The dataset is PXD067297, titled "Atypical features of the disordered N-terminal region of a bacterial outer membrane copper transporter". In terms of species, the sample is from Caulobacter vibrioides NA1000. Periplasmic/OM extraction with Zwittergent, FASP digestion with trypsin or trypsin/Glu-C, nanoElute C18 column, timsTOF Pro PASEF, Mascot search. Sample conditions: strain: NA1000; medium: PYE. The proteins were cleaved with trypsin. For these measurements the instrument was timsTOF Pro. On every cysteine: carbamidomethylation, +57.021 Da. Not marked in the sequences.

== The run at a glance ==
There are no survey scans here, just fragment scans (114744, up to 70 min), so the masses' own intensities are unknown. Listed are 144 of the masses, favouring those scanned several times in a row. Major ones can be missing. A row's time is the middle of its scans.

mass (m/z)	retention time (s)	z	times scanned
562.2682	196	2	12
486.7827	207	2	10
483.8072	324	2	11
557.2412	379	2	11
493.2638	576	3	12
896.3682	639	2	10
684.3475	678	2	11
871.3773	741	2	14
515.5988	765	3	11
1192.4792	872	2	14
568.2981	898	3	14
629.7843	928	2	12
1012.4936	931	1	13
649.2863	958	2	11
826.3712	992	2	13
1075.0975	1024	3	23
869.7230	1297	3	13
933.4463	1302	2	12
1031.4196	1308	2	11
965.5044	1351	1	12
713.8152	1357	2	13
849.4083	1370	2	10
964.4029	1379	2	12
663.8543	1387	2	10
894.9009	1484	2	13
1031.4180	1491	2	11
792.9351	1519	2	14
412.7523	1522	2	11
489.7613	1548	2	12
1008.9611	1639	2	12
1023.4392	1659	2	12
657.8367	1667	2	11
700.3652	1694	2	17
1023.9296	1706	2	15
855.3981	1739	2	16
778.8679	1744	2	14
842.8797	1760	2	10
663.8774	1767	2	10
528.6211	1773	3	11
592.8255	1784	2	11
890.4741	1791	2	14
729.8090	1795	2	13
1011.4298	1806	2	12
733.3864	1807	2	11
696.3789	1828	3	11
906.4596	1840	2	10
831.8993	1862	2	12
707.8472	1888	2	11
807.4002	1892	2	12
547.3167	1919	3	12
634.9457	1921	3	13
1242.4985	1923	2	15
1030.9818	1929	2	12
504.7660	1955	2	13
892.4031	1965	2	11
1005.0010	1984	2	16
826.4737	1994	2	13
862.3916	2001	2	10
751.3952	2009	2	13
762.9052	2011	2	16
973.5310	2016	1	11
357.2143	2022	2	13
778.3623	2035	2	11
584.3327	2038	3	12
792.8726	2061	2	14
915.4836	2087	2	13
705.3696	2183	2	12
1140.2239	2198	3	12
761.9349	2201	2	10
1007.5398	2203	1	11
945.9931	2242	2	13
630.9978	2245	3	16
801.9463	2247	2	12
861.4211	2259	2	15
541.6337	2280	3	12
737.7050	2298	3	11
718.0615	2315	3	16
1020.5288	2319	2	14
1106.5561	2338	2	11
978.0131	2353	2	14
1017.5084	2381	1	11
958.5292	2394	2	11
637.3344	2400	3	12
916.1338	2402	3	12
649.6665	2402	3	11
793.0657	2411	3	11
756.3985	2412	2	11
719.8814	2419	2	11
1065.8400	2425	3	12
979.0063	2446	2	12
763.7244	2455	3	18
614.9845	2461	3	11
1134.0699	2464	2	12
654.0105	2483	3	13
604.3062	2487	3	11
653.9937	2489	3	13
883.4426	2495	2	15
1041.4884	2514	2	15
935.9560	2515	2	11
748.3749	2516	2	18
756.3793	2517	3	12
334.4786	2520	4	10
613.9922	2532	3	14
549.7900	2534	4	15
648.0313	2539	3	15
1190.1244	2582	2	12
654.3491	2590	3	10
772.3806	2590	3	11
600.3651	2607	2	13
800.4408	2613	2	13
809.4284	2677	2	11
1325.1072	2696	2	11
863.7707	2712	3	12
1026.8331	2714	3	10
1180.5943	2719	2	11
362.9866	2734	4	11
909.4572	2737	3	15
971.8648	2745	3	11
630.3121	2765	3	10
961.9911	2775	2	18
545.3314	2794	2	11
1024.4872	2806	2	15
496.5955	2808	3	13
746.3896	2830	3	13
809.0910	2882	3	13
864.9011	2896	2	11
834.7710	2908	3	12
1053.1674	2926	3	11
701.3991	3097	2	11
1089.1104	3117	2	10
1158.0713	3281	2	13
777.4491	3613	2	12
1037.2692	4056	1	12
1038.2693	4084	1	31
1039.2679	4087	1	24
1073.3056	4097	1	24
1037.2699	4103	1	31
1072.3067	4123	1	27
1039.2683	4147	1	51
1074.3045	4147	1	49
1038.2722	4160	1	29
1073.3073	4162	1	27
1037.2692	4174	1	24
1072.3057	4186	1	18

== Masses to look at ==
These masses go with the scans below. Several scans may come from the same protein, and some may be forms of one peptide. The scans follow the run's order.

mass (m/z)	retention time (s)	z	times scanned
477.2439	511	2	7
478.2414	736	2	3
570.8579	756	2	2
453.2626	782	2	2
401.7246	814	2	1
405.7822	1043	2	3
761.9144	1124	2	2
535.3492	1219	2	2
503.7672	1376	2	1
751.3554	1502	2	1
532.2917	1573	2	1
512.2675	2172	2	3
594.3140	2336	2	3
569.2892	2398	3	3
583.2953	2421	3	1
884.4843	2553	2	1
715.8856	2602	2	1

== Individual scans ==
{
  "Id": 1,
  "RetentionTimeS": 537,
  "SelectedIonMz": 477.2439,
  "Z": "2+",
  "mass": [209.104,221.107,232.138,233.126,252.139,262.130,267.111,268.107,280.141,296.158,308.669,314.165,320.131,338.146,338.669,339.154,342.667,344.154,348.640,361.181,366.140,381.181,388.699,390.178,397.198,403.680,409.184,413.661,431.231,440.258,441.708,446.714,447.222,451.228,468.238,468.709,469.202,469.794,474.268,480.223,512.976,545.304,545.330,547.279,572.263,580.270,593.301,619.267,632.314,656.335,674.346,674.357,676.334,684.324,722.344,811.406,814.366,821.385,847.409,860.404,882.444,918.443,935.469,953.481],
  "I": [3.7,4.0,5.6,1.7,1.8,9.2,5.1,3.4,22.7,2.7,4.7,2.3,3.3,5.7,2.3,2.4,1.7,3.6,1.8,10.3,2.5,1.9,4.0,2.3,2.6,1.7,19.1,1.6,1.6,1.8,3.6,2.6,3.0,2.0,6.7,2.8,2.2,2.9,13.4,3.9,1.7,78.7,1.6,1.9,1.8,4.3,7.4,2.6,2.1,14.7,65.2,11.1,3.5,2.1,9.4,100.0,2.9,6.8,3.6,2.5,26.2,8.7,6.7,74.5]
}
Peak labels: 232.138 is y2+, 361.181 is y3+, 474.268 is y4+, 545.304 is y5+, 674.346 is y6+, 811.406 is y7+, 882.444 is y8+, 280.141 is b3+, 409.184 is b4+, 480.223 is b5+, 593.301 is b6+, 722.344 is b7+, 344.154 is y3-NH3+, 656.335 is y6-H2O+, 397.198 is y7-H2O++, 262.130 is b3-H2O+, 381.181 is b8-H2O++, 468.238 is parent-H2O++, 953.481 is parent+, 209.104 is int. AH, 267.111 is int. HE, 338.146 is int. AHE, 451.228 is int. HEAL
Leading candidate: AAHEALEGR
Estimated confidence: 0.99

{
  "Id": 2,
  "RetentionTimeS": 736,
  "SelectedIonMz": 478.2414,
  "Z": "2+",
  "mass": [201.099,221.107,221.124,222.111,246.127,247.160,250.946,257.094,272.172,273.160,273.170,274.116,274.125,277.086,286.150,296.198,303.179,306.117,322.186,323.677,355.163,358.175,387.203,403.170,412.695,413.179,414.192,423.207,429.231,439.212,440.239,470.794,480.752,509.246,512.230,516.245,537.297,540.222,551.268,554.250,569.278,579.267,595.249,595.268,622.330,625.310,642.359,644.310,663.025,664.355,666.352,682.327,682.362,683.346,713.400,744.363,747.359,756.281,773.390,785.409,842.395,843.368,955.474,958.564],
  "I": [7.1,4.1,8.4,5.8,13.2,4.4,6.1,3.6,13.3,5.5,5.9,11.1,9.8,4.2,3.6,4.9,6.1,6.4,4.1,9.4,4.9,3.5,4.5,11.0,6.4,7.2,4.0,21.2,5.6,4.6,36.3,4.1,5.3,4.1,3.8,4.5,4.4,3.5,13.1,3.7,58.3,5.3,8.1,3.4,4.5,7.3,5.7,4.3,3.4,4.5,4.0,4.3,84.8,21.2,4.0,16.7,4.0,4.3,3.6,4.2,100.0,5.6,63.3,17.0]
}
Peak labels: 303.179 is y3+, 440.239 is y4+, 569.278 is y5+, 682.362 is y6+, 842.395 is y7+, 274.125 is b2+, 387.203 is b3+, 516.245 is b4+, 286.150 is y3-NH3+, 423.207 is y4-NH3+, 551.268 is y5-H2O+, 664.355 is y6-H2O+, 412.695 is y7-H2O++, 413.179 is y7-NH3++, 246.127 is a2+, 955.474 is parent+, 540.222 is int. CIEH
Leading candidate: ICIEHGAR
Estimated confidence: 0.99

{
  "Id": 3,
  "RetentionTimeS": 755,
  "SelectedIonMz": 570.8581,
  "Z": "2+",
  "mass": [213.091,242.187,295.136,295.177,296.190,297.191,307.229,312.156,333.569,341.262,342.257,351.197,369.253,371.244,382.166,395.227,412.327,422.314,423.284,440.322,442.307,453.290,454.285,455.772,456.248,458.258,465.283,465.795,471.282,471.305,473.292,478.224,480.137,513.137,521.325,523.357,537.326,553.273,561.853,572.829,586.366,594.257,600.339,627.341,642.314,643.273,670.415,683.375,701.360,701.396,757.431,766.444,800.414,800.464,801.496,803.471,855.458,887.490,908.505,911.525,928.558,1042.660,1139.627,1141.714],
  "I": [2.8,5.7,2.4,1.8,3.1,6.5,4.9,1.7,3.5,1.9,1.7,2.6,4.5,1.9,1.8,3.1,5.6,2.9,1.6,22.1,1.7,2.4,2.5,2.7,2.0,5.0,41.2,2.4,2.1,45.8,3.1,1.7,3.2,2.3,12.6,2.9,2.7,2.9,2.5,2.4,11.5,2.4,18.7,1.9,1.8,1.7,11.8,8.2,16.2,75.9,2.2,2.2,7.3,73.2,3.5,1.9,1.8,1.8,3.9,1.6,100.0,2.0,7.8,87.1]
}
Peak labels: 471.305 is y4+, 701.396 is y6+, 351.197 is y6++, 800.464 is y7+, 928.558 is y8+, 521.325 is y9++, 440.322 is b4+, 670.415 is b6+, 453.290 is y4-H2O+, 911.525 is y8-NH3+, 422.314 is b4-H2O+, 523.357 is b5-H2O+, 412.327 is a4+, 561.853 is parent-H2O++, 242.187 is int. LK, 297.191 is int. PAK
Leading candidate: VLKVTEPAKR
Estimated confidence: 0.99

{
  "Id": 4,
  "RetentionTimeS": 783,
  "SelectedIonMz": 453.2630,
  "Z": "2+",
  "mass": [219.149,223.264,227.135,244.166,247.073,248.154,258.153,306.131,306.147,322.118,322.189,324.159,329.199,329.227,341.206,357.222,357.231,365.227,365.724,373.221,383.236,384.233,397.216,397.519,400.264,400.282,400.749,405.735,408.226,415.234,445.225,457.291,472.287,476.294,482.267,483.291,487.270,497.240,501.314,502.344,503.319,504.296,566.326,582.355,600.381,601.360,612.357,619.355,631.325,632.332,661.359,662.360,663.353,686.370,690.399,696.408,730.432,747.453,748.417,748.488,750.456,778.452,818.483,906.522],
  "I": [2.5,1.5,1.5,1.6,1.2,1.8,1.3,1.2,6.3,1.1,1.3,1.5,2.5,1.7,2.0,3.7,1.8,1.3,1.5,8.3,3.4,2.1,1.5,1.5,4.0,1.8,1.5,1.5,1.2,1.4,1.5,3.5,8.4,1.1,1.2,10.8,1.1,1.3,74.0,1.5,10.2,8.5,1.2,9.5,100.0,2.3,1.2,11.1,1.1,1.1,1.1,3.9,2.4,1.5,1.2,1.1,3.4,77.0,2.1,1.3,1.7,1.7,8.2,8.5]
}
Peak labels: 244.166 is y2+, 400.264 is y3+, 501.314 is y4+, 600.381 is y5+, 747.453 is y6+, 818.483 is y7+, 306.147 is b3+, 662.360 is b6+, 227.135 is y2-NH3+, 383.236 is y3-NH3+, 730.432 is y6-NH3+, 365.227 is y6-H2O++, 400.749 is y7-H2O++, 258.153 is int. TR, 357.222 is int. VTR
Leading candidate: SAFVTRPK
Estimated confidence: 0.99

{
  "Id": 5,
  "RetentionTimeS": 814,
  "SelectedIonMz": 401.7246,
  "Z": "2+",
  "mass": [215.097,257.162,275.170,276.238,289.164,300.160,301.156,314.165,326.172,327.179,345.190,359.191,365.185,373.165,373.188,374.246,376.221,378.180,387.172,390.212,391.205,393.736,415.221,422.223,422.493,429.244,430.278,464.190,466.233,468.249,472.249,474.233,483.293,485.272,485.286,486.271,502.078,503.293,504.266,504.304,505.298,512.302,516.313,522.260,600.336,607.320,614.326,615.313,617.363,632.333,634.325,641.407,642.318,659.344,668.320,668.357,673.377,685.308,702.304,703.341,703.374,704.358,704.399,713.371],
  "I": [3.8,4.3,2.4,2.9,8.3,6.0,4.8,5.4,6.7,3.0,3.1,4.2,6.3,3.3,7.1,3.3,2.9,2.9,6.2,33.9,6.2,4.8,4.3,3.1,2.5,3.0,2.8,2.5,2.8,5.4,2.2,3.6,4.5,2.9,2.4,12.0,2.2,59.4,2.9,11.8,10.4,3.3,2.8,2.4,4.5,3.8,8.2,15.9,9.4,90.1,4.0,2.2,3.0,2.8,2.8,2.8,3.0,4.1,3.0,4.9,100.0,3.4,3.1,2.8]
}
Peak labels: 289.164 is y3+, 390.212 is y4+, 503.293 is y5+, 632.333 is y6+, 703.374 is y7+, 300.160 is b3+, 373.188 is y4-NH3+, 485.286 is y5-H2O+, 486.271 is y5-NH3+, 614.326 is y6-H2O+, 615.313 is y6-NH3+, 415.221 is int. AELT
Leading candidate: VAELTGGR
Estimated confidence: 0.99

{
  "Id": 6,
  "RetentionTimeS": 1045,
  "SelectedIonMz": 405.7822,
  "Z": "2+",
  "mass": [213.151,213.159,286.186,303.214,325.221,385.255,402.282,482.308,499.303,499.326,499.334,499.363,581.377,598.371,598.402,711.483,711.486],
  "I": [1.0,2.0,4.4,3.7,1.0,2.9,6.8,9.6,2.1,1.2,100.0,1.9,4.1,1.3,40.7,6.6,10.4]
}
Peak labels: 303.214 is y2+, 402.282 is y3+, 499.334 is y4+, 598.402 is y5+, 711.486 is y6+, 213.159 is b2+, 286.186 is y2-NH3+, 385.255 is y3-NH3+, 482.308 is y4-NH3+, 581.377 is y5-NH3+, 325.221 is int. PVK
Leading candidate: VLVPVKR
Estimated confidence: 0.99

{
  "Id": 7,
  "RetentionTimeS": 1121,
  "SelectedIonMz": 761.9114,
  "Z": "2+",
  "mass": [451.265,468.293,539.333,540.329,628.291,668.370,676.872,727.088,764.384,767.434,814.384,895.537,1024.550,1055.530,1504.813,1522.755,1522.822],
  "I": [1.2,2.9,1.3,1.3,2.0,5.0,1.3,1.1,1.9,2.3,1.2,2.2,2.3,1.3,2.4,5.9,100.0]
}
Peak labels: 468.293 is y4+, 539.333 is y5+, 668.370 is y6+, 767.434 is y7+, 895.537 is y8+, 676.872 is y12++, 628.291 is b6+, 1055.530 is b10+, 451.265 is y4-NH3+, 1522.822 is parent+
Leading candidate: VAAEQEKVEAPPVR
Estimated confidence: 0.90

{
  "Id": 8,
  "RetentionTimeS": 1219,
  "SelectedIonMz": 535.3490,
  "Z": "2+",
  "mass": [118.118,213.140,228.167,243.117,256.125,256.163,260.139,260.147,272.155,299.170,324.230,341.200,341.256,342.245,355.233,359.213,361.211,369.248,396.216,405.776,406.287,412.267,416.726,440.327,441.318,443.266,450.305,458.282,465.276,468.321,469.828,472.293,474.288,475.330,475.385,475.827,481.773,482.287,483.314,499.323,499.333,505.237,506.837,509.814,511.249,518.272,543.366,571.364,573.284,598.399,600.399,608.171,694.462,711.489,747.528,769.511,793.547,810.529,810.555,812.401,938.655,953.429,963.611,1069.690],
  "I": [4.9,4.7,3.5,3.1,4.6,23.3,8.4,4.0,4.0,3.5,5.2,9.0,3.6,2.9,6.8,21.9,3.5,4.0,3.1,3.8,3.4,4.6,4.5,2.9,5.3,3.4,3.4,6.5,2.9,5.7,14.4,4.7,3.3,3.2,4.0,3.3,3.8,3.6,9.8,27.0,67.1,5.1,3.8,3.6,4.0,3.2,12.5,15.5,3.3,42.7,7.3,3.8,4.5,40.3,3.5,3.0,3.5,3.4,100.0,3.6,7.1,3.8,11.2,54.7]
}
Relative to scan 6, the neutral mass is about 259.13 Da heavier. The peaks in common include scan 6's y4+, y5+ and y6+. Shifted by that mass: that scan's b2+ to 472.293 (b4+ here).
Peak labels: 499.333 is y4+, 598.399 is y5+, 711.489 is y6+, 810.555 is y7+, 405.776 is y7++, 938.655 is y8+, 469.828 is y8++, 260.139 is b2+, 359.213 is b3+, 472.293 is b4+, 571.364 is b5+, 694.462 is y6-NH3+, 243.117 is b2-NH3+, 341.200 is b3-H2O+, 543.366 is a5+, 1069.690 is parent+, 341.256 is int. KVL
Leading candidate: MKVLVPVKR
Estimated confidence: 0.99

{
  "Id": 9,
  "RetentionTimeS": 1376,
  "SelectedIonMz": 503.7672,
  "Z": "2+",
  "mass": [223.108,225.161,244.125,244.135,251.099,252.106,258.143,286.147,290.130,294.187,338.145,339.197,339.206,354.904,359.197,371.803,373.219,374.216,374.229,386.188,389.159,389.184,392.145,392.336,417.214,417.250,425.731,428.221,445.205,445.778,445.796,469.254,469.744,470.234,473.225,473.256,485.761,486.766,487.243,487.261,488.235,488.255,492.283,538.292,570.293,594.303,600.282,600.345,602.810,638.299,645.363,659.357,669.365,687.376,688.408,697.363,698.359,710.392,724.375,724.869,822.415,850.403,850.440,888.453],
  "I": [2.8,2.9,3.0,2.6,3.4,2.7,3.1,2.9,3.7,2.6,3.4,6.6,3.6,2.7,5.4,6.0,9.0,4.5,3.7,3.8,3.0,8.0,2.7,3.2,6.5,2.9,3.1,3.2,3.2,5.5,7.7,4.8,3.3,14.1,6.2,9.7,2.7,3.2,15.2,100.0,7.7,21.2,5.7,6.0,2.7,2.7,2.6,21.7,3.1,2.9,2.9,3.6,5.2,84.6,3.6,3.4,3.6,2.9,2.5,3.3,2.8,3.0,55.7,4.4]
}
Peak labels: 487.261 is y4+, 244.135 is y4++, 600.345 is y5+, 687.376 is y6+, 850.440 is y7+, 286.147 is y2-NH3+, 469.254 is y4-H2O+, 470.234 is y4-NH3+, 669.365 is y6-H2O+, 417.214 is y7-NH3++, 389.184 is b4-H2O+
Leading candidate: GVYSLPSQR
Estimated confidence: 0.99

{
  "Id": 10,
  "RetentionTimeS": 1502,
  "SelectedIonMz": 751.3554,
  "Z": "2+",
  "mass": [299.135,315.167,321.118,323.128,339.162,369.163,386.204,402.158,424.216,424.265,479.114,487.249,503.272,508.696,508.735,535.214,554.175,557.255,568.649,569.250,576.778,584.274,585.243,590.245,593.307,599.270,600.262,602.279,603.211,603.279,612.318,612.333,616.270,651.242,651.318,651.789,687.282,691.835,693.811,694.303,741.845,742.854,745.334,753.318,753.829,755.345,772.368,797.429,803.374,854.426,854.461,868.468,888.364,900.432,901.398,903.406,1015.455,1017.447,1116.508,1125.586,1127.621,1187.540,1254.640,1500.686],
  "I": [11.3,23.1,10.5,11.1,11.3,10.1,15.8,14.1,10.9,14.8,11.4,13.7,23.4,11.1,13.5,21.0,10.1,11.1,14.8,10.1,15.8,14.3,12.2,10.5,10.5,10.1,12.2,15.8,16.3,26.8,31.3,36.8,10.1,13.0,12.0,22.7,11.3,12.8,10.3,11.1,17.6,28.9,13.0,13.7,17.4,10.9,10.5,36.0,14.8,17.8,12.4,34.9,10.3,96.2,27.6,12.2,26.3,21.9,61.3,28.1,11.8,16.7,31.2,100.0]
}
Peak labels: 503.272 is y4+, 803.374 is y7+, 900.432 is y8+, 1015.455 is y9+, 1116.508 is y10+, 1187.540 is y11+, 315.167 is b3+, 386.204 is b4+, 487.249 is b5+, 602.279 is b6+, 691.835 is y13-H2O++, 584.274 is b6-H2O+, 585.243 is b6-NH3+, 742.854 is parent-NH3++, 402.158 is int. NATD
Leading candidate: TVNATDPDANAWAR
Estimated confidence: 0.90

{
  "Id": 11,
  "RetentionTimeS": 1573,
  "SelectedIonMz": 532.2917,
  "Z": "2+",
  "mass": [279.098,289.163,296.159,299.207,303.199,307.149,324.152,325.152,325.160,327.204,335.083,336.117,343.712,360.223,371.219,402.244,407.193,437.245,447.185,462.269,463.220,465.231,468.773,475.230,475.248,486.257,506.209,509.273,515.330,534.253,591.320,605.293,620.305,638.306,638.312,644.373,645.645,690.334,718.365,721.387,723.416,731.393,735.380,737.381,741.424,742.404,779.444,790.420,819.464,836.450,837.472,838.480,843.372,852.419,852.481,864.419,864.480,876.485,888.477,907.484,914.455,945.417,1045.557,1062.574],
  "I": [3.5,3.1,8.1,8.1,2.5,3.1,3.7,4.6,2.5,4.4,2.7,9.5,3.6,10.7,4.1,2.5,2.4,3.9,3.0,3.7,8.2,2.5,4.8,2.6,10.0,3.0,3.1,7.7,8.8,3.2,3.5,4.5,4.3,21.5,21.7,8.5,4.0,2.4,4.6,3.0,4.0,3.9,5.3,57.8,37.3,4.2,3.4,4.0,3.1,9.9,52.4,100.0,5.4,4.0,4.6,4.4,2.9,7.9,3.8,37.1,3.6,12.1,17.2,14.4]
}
Peak labels: 303.199 is y3+, 360.223 is y4+, 475.248 is y5+, 638.312 is y6+, 737.381 is y7+, 836.450 is y8+, 907.484 is y9+, 327.204 is b4+, 620.305 is y6-H2O+, 299.207 is a4+, 336.117 is int. YDG
Leading candidate: GVAVVYDGVGK
Estimated confidence: 0.99
Probably co-isolated: EPPPELLNR (2+), giving 289.163 is y2+, 324.152 is b3+, 402.244 is y3+, 515.330 is y4+, 644.373 is y5+, 741.424 is y6+, 838.480 is y7+

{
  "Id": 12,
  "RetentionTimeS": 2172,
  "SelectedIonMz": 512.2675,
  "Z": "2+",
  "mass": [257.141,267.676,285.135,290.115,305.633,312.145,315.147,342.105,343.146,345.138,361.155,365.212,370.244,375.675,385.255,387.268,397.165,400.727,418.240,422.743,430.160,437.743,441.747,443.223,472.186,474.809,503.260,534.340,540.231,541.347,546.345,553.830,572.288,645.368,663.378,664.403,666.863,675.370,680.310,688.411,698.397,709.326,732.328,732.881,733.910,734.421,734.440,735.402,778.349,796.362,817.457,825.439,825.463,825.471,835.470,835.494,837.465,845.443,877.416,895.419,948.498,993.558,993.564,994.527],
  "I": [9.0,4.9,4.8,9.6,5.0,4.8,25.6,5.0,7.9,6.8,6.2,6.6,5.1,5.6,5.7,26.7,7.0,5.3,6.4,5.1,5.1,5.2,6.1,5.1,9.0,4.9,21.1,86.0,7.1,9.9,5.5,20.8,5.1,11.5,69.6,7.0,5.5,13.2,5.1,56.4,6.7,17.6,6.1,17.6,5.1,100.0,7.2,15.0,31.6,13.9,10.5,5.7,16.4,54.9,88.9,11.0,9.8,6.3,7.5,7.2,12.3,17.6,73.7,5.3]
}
Peak labels: 387.268 is y3+, 534.340 is y4+, 267.676 is y4++, 663.378 is y5+, 734.421 is y6+, 835.470 is y7+, 418.240 is y7++, 290.115 is b3+, 361.155 is b4+, 370.244 is y3-NH3+, 645.368 is y5-H2O+, 817.457 is y7-H2O+, 948.498 is y8-H2O+, 343.146 is b4-H2O+, 472.186 is b5-H2O+, 732.328 is b7-H2O+, 503.260 is parent-H2O++
Leading candidate: GMTAEFLVR
Estimated confidence: 0.99

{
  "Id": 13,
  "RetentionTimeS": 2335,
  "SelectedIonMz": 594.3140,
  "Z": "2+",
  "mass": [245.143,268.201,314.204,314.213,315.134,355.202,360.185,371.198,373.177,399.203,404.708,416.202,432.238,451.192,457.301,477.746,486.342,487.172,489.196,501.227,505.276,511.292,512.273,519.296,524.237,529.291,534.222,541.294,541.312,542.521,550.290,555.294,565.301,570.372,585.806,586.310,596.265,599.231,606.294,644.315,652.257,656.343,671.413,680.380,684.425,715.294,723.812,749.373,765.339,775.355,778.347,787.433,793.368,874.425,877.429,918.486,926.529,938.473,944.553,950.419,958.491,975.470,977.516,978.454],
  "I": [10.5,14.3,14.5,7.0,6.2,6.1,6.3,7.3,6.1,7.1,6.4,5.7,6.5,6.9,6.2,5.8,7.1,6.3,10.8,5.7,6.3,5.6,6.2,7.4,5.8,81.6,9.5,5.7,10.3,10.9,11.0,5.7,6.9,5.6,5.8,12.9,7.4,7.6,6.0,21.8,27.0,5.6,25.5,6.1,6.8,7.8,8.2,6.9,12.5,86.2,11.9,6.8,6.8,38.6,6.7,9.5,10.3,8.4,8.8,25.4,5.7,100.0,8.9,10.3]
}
Peak labels: 432.238 is y3+, 529.291 is y4+, 644.315 is y5+, 775.355 is y6+, 874.425 is y7+, 975.470 is y8+, 314.204 is b3+, 585.806 is parent-NH3++
Leading candidate: LVTVMDPAWR
Estimated confidence: 0.50
Could also be: IVTVMDPAWR (confidence 0.50)
Mass alone cannot separate the I and L versions.

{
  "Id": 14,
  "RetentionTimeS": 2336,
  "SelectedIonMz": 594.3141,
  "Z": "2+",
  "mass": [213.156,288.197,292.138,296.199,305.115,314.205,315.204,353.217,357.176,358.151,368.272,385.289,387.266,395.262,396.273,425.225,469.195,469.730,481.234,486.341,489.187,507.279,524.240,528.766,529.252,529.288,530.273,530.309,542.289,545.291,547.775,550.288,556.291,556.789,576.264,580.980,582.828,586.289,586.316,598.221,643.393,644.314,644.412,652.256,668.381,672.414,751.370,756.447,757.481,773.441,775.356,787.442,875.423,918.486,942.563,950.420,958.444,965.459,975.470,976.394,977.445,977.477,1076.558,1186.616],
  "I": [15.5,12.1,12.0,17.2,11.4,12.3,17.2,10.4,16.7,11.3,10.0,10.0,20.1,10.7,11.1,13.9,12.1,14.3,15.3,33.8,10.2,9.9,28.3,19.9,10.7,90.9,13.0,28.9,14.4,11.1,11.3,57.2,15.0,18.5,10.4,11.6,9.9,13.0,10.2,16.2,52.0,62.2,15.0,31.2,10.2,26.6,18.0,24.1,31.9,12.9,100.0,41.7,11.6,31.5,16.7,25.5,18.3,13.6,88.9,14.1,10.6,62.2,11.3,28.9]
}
Peak labels: 529.288 is y4+, 644.314 is y5+, 775.356 is y6+, 975.470 is y8+, 213.156 is b2+, 314.205 is b3+, 958.444 is y8-NH3+, 528.766 is y9-H2O++, 296.199 is b3-H2O+, 395.262 is b4-H2O+
Leading candidate: LVTVMDPAWR
Estimated confidence: 0.50
Could also be: IVTVMDPAWR (confidence 0.50)
Mass alone cannot separate the I and L versions.

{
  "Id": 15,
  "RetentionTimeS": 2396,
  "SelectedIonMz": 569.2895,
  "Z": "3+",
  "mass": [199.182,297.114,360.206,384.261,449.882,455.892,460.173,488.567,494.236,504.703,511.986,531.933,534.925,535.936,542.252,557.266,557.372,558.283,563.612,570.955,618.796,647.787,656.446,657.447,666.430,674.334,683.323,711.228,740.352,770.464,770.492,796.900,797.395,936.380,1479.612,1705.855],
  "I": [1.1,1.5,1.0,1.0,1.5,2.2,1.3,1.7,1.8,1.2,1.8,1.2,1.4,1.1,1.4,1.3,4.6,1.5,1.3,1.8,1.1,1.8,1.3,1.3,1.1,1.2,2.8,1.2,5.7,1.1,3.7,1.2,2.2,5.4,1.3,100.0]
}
Peak labels: 683.323 is y11++, 740.352 is y12++, 796.900 is y13++, 199.182 is a2+, 563.612 is parent-NH3+++, 1705.855 is parent+
Leading candidate: ILNM(ox)LTTETYTAYR
Estimated confidence: 0.60
Could also be: DAWIAQAKRFAATAEG (confidence 0.05)
Different peptides fit this precursor.

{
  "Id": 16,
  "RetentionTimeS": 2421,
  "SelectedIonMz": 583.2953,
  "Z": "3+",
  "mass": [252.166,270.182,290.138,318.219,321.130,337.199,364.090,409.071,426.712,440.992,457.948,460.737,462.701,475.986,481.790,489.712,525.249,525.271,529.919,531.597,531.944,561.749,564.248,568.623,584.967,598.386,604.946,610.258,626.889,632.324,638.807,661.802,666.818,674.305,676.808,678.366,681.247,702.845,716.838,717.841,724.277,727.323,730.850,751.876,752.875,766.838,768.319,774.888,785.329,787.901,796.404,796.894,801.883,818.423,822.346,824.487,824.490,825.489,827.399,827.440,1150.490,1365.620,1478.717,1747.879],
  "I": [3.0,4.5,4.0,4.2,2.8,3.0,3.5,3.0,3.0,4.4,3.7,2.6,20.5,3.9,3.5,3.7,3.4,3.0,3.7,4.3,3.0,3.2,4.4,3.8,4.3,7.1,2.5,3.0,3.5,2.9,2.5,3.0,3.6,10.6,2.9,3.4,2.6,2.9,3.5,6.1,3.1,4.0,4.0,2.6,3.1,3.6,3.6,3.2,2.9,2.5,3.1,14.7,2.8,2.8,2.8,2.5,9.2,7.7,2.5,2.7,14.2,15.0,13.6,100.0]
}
Peak labels: 598.386 is y6+, 824.487 is y8+, 1365.620 is y13+, 1478.717 is y14+, 796.404 is y15++, 270.182 is b3+, 1150.490 is b11+, 674.305 is y13-H2O++, 730.850 is y14-H2O++, 252.166 is b3-H2O+, 1747.879 is parent+
Leading candidate: GVLITTDADPEPLAVAK + a calcium ion in place of two protons (+37.947 Da) (site open)
Estimated confidence: 0.30

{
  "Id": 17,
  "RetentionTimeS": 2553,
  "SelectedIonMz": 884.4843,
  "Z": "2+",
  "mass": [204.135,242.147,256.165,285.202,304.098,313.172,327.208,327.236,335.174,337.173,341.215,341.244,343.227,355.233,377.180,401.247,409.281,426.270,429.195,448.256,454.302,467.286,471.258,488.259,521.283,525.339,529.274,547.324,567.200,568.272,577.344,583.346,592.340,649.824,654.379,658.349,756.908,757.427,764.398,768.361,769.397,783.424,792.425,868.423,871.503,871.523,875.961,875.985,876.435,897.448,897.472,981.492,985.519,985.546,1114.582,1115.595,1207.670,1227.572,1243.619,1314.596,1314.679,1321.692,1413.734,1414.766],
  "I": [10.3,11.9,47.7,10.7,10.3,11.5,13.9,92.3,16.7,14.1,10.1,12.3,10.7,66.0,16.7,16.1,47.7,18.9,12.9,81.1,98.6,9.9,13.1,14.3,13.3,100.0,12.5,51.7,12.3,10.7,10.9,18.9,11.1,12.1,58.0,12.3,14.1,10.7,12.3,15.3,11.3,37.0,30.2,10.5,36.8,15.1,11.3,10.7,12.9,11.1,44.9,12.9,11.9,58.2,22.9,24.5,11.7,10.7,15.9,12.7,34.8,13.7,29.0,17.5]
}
Peak labels: 204.135 is y2+, 335.174 is y3+, 448.256 is y4+, 547.324 is y5+, 871.503 is y8+, 985.546 is y9+, 1114.582 is y10+, 1243.619 is y11+, 1314.679 is y12+, 1413.734 is y13+, 756.908 is y14++, 792.425 is y15++, 256.165 is b3+, 355.233 is b4+, 454.302 is b5+, 525.339 is b6+, 654.379 is b7+, 783.424 is b8+, 897.472 is b9+, 757.427 is y7-NH3+, 327.236 is a4+, 875.985 is parent-NH3++, 242.147 is int. AAV, 341.215 is int. AAVV, 429.195 is int. VAEE, 1115.595 is y10+ 13C
Leading candidate: LAAVVAEENPNLVLMGK
Estimated confidence: 0.99

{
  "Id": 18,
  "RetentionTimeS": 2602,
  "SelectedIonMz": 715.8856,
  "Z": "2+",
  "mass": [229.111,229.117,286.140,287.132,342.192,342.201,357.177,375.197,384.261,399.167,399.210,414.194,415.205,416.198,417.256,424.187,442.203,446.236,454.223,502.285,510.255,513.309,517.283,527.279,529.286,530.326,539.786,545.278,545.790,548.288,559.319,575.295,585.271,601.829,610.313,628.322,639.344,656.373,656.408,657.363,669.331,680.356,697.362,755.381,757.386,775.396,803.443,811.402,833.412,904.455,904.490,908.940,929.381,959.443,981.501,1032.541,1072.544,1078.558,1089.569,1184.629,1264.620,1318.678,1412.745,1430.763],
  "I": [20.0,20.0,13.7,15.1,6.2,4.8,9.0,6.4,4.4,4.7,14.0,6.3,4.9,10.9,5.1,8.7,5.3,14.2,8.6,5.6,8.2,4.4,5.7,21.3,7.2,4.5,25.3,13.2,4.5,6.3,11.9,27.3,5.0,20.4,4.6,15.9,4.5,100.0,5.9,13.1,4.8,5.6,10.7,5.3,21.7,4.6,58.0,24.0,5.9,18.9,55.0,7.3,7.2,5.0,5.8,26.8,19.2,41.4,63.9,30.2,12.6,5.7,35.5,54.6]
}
Peak labels: 375.197 is y3+, 446.236 is y4+, 559.319 is y5+, 656.373 is y6+, 803.443 is y7+, 904.490 is y8+, 1032.541 is y9+, 1089.569 is y10+, 545.278 is y10++, 601.829 is y11++, 229.117 is b2+, 342.201 is b3+, 527.279 is b5+, 628.322 is b6+, 775.396 is b7+, 639.344 is y6-NH3+, 1072.544 is y10-NH3+, 1184.629 is y11-H2O+, 510.255 is b5-NH3+, 610.313 is b6-H2O+, 757.386 is b7-H2O+, 1430.763 is parent+, 286.140 is int. DIG, 287.132 is int. GQT, 414.194 is int. DIGQ
Leading candidate: IDIGQTFPLAEAR
Estimated confidence: 0.99

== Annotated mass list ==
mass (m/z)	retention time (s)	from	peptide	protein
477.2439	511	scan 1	AAHEALEGR	qor
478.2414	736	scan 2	ICIEHGAR	Uncharacterized protein (A0A0H3C6F9)
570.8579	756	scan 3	VLKVTEPAKR	Electron transfer flavoprotein subunit beta (A0A0H3C4K0)
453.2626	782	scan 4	SAFVTRPK	qor
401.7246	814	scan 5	VAELTGGR	qor
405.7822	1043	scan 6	VLVPVKR	Electron transfer flavoprotein subunit beta (A0A0H3C4K0)
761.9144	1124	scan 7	VAAEQEKVEAPPVR	Uncharacterized protein (A0A0H3C6F9)
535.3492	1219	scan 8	MKVLVPVKR	Electron transfer flavoprotein subunit beta (A0A0H3C4K0)
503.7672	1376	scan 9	GVYSLPSQR	Uncharacterized protein (A0A0H3C6F9)
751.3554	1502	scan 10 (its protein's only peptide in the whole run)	TVNATDPDANAWAR	HAD superfamily phophatase (A0A0H3C4T3) (rests on one peptide)
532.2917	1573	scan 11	GVAVVYDGVGK	qor
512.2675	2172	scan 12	GMTAEFLVR	qor
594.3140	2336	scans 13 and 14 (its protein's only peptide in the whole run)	LVTVMDPAWR (I or L uncertain)	Transmembrane protein (A0A0H3C795) (rests on one peptide)
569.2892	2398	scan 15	ILNM(ox)LTTETYTAYR (uncertain)	hfaE, if the peptide is right
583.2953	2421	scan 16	GVLITTDADPEPLAVAK plus a calcium ion in place of two protons (+37.947 Da), site not determined (only a guess)	Electron transfer flavoprotein subunit beta (A0A0H3C4K0), if the peptide is right
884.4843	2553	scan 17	LAAVVAEENPNLVLMGK	Electron transfer flavoprotein subunit beta (A0A0H3C4K0)
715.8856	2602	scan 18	IDIGQTFPLAEAR	qor

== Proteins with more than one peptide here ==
- Scans 1, 4, 5, 11, 12 and 18: 6 peptides of Quinone oxidoreductase (qor, A0A0H3CEK4). These scans cover residues 122-130, 198-216, 254-261 and 290-311 of its 321 residues.
- Scans 2, 7 and 9: 3 peptides of Uncharacterized protein (CCNA_00728, A0A0H3C6F9). These scans cover residues 9-16, 148-161 and 166-174 of its 387 residues.
- Scans 3, 6, 8 and 17: 4 peptides of Electron transfer flavoprotein subunit beta (CCNA_00764, A0A0H3C4K0). These scans cover residues 1-9, 101-117 and 217-226 of its 248 residues. Scan 16 may belong here too.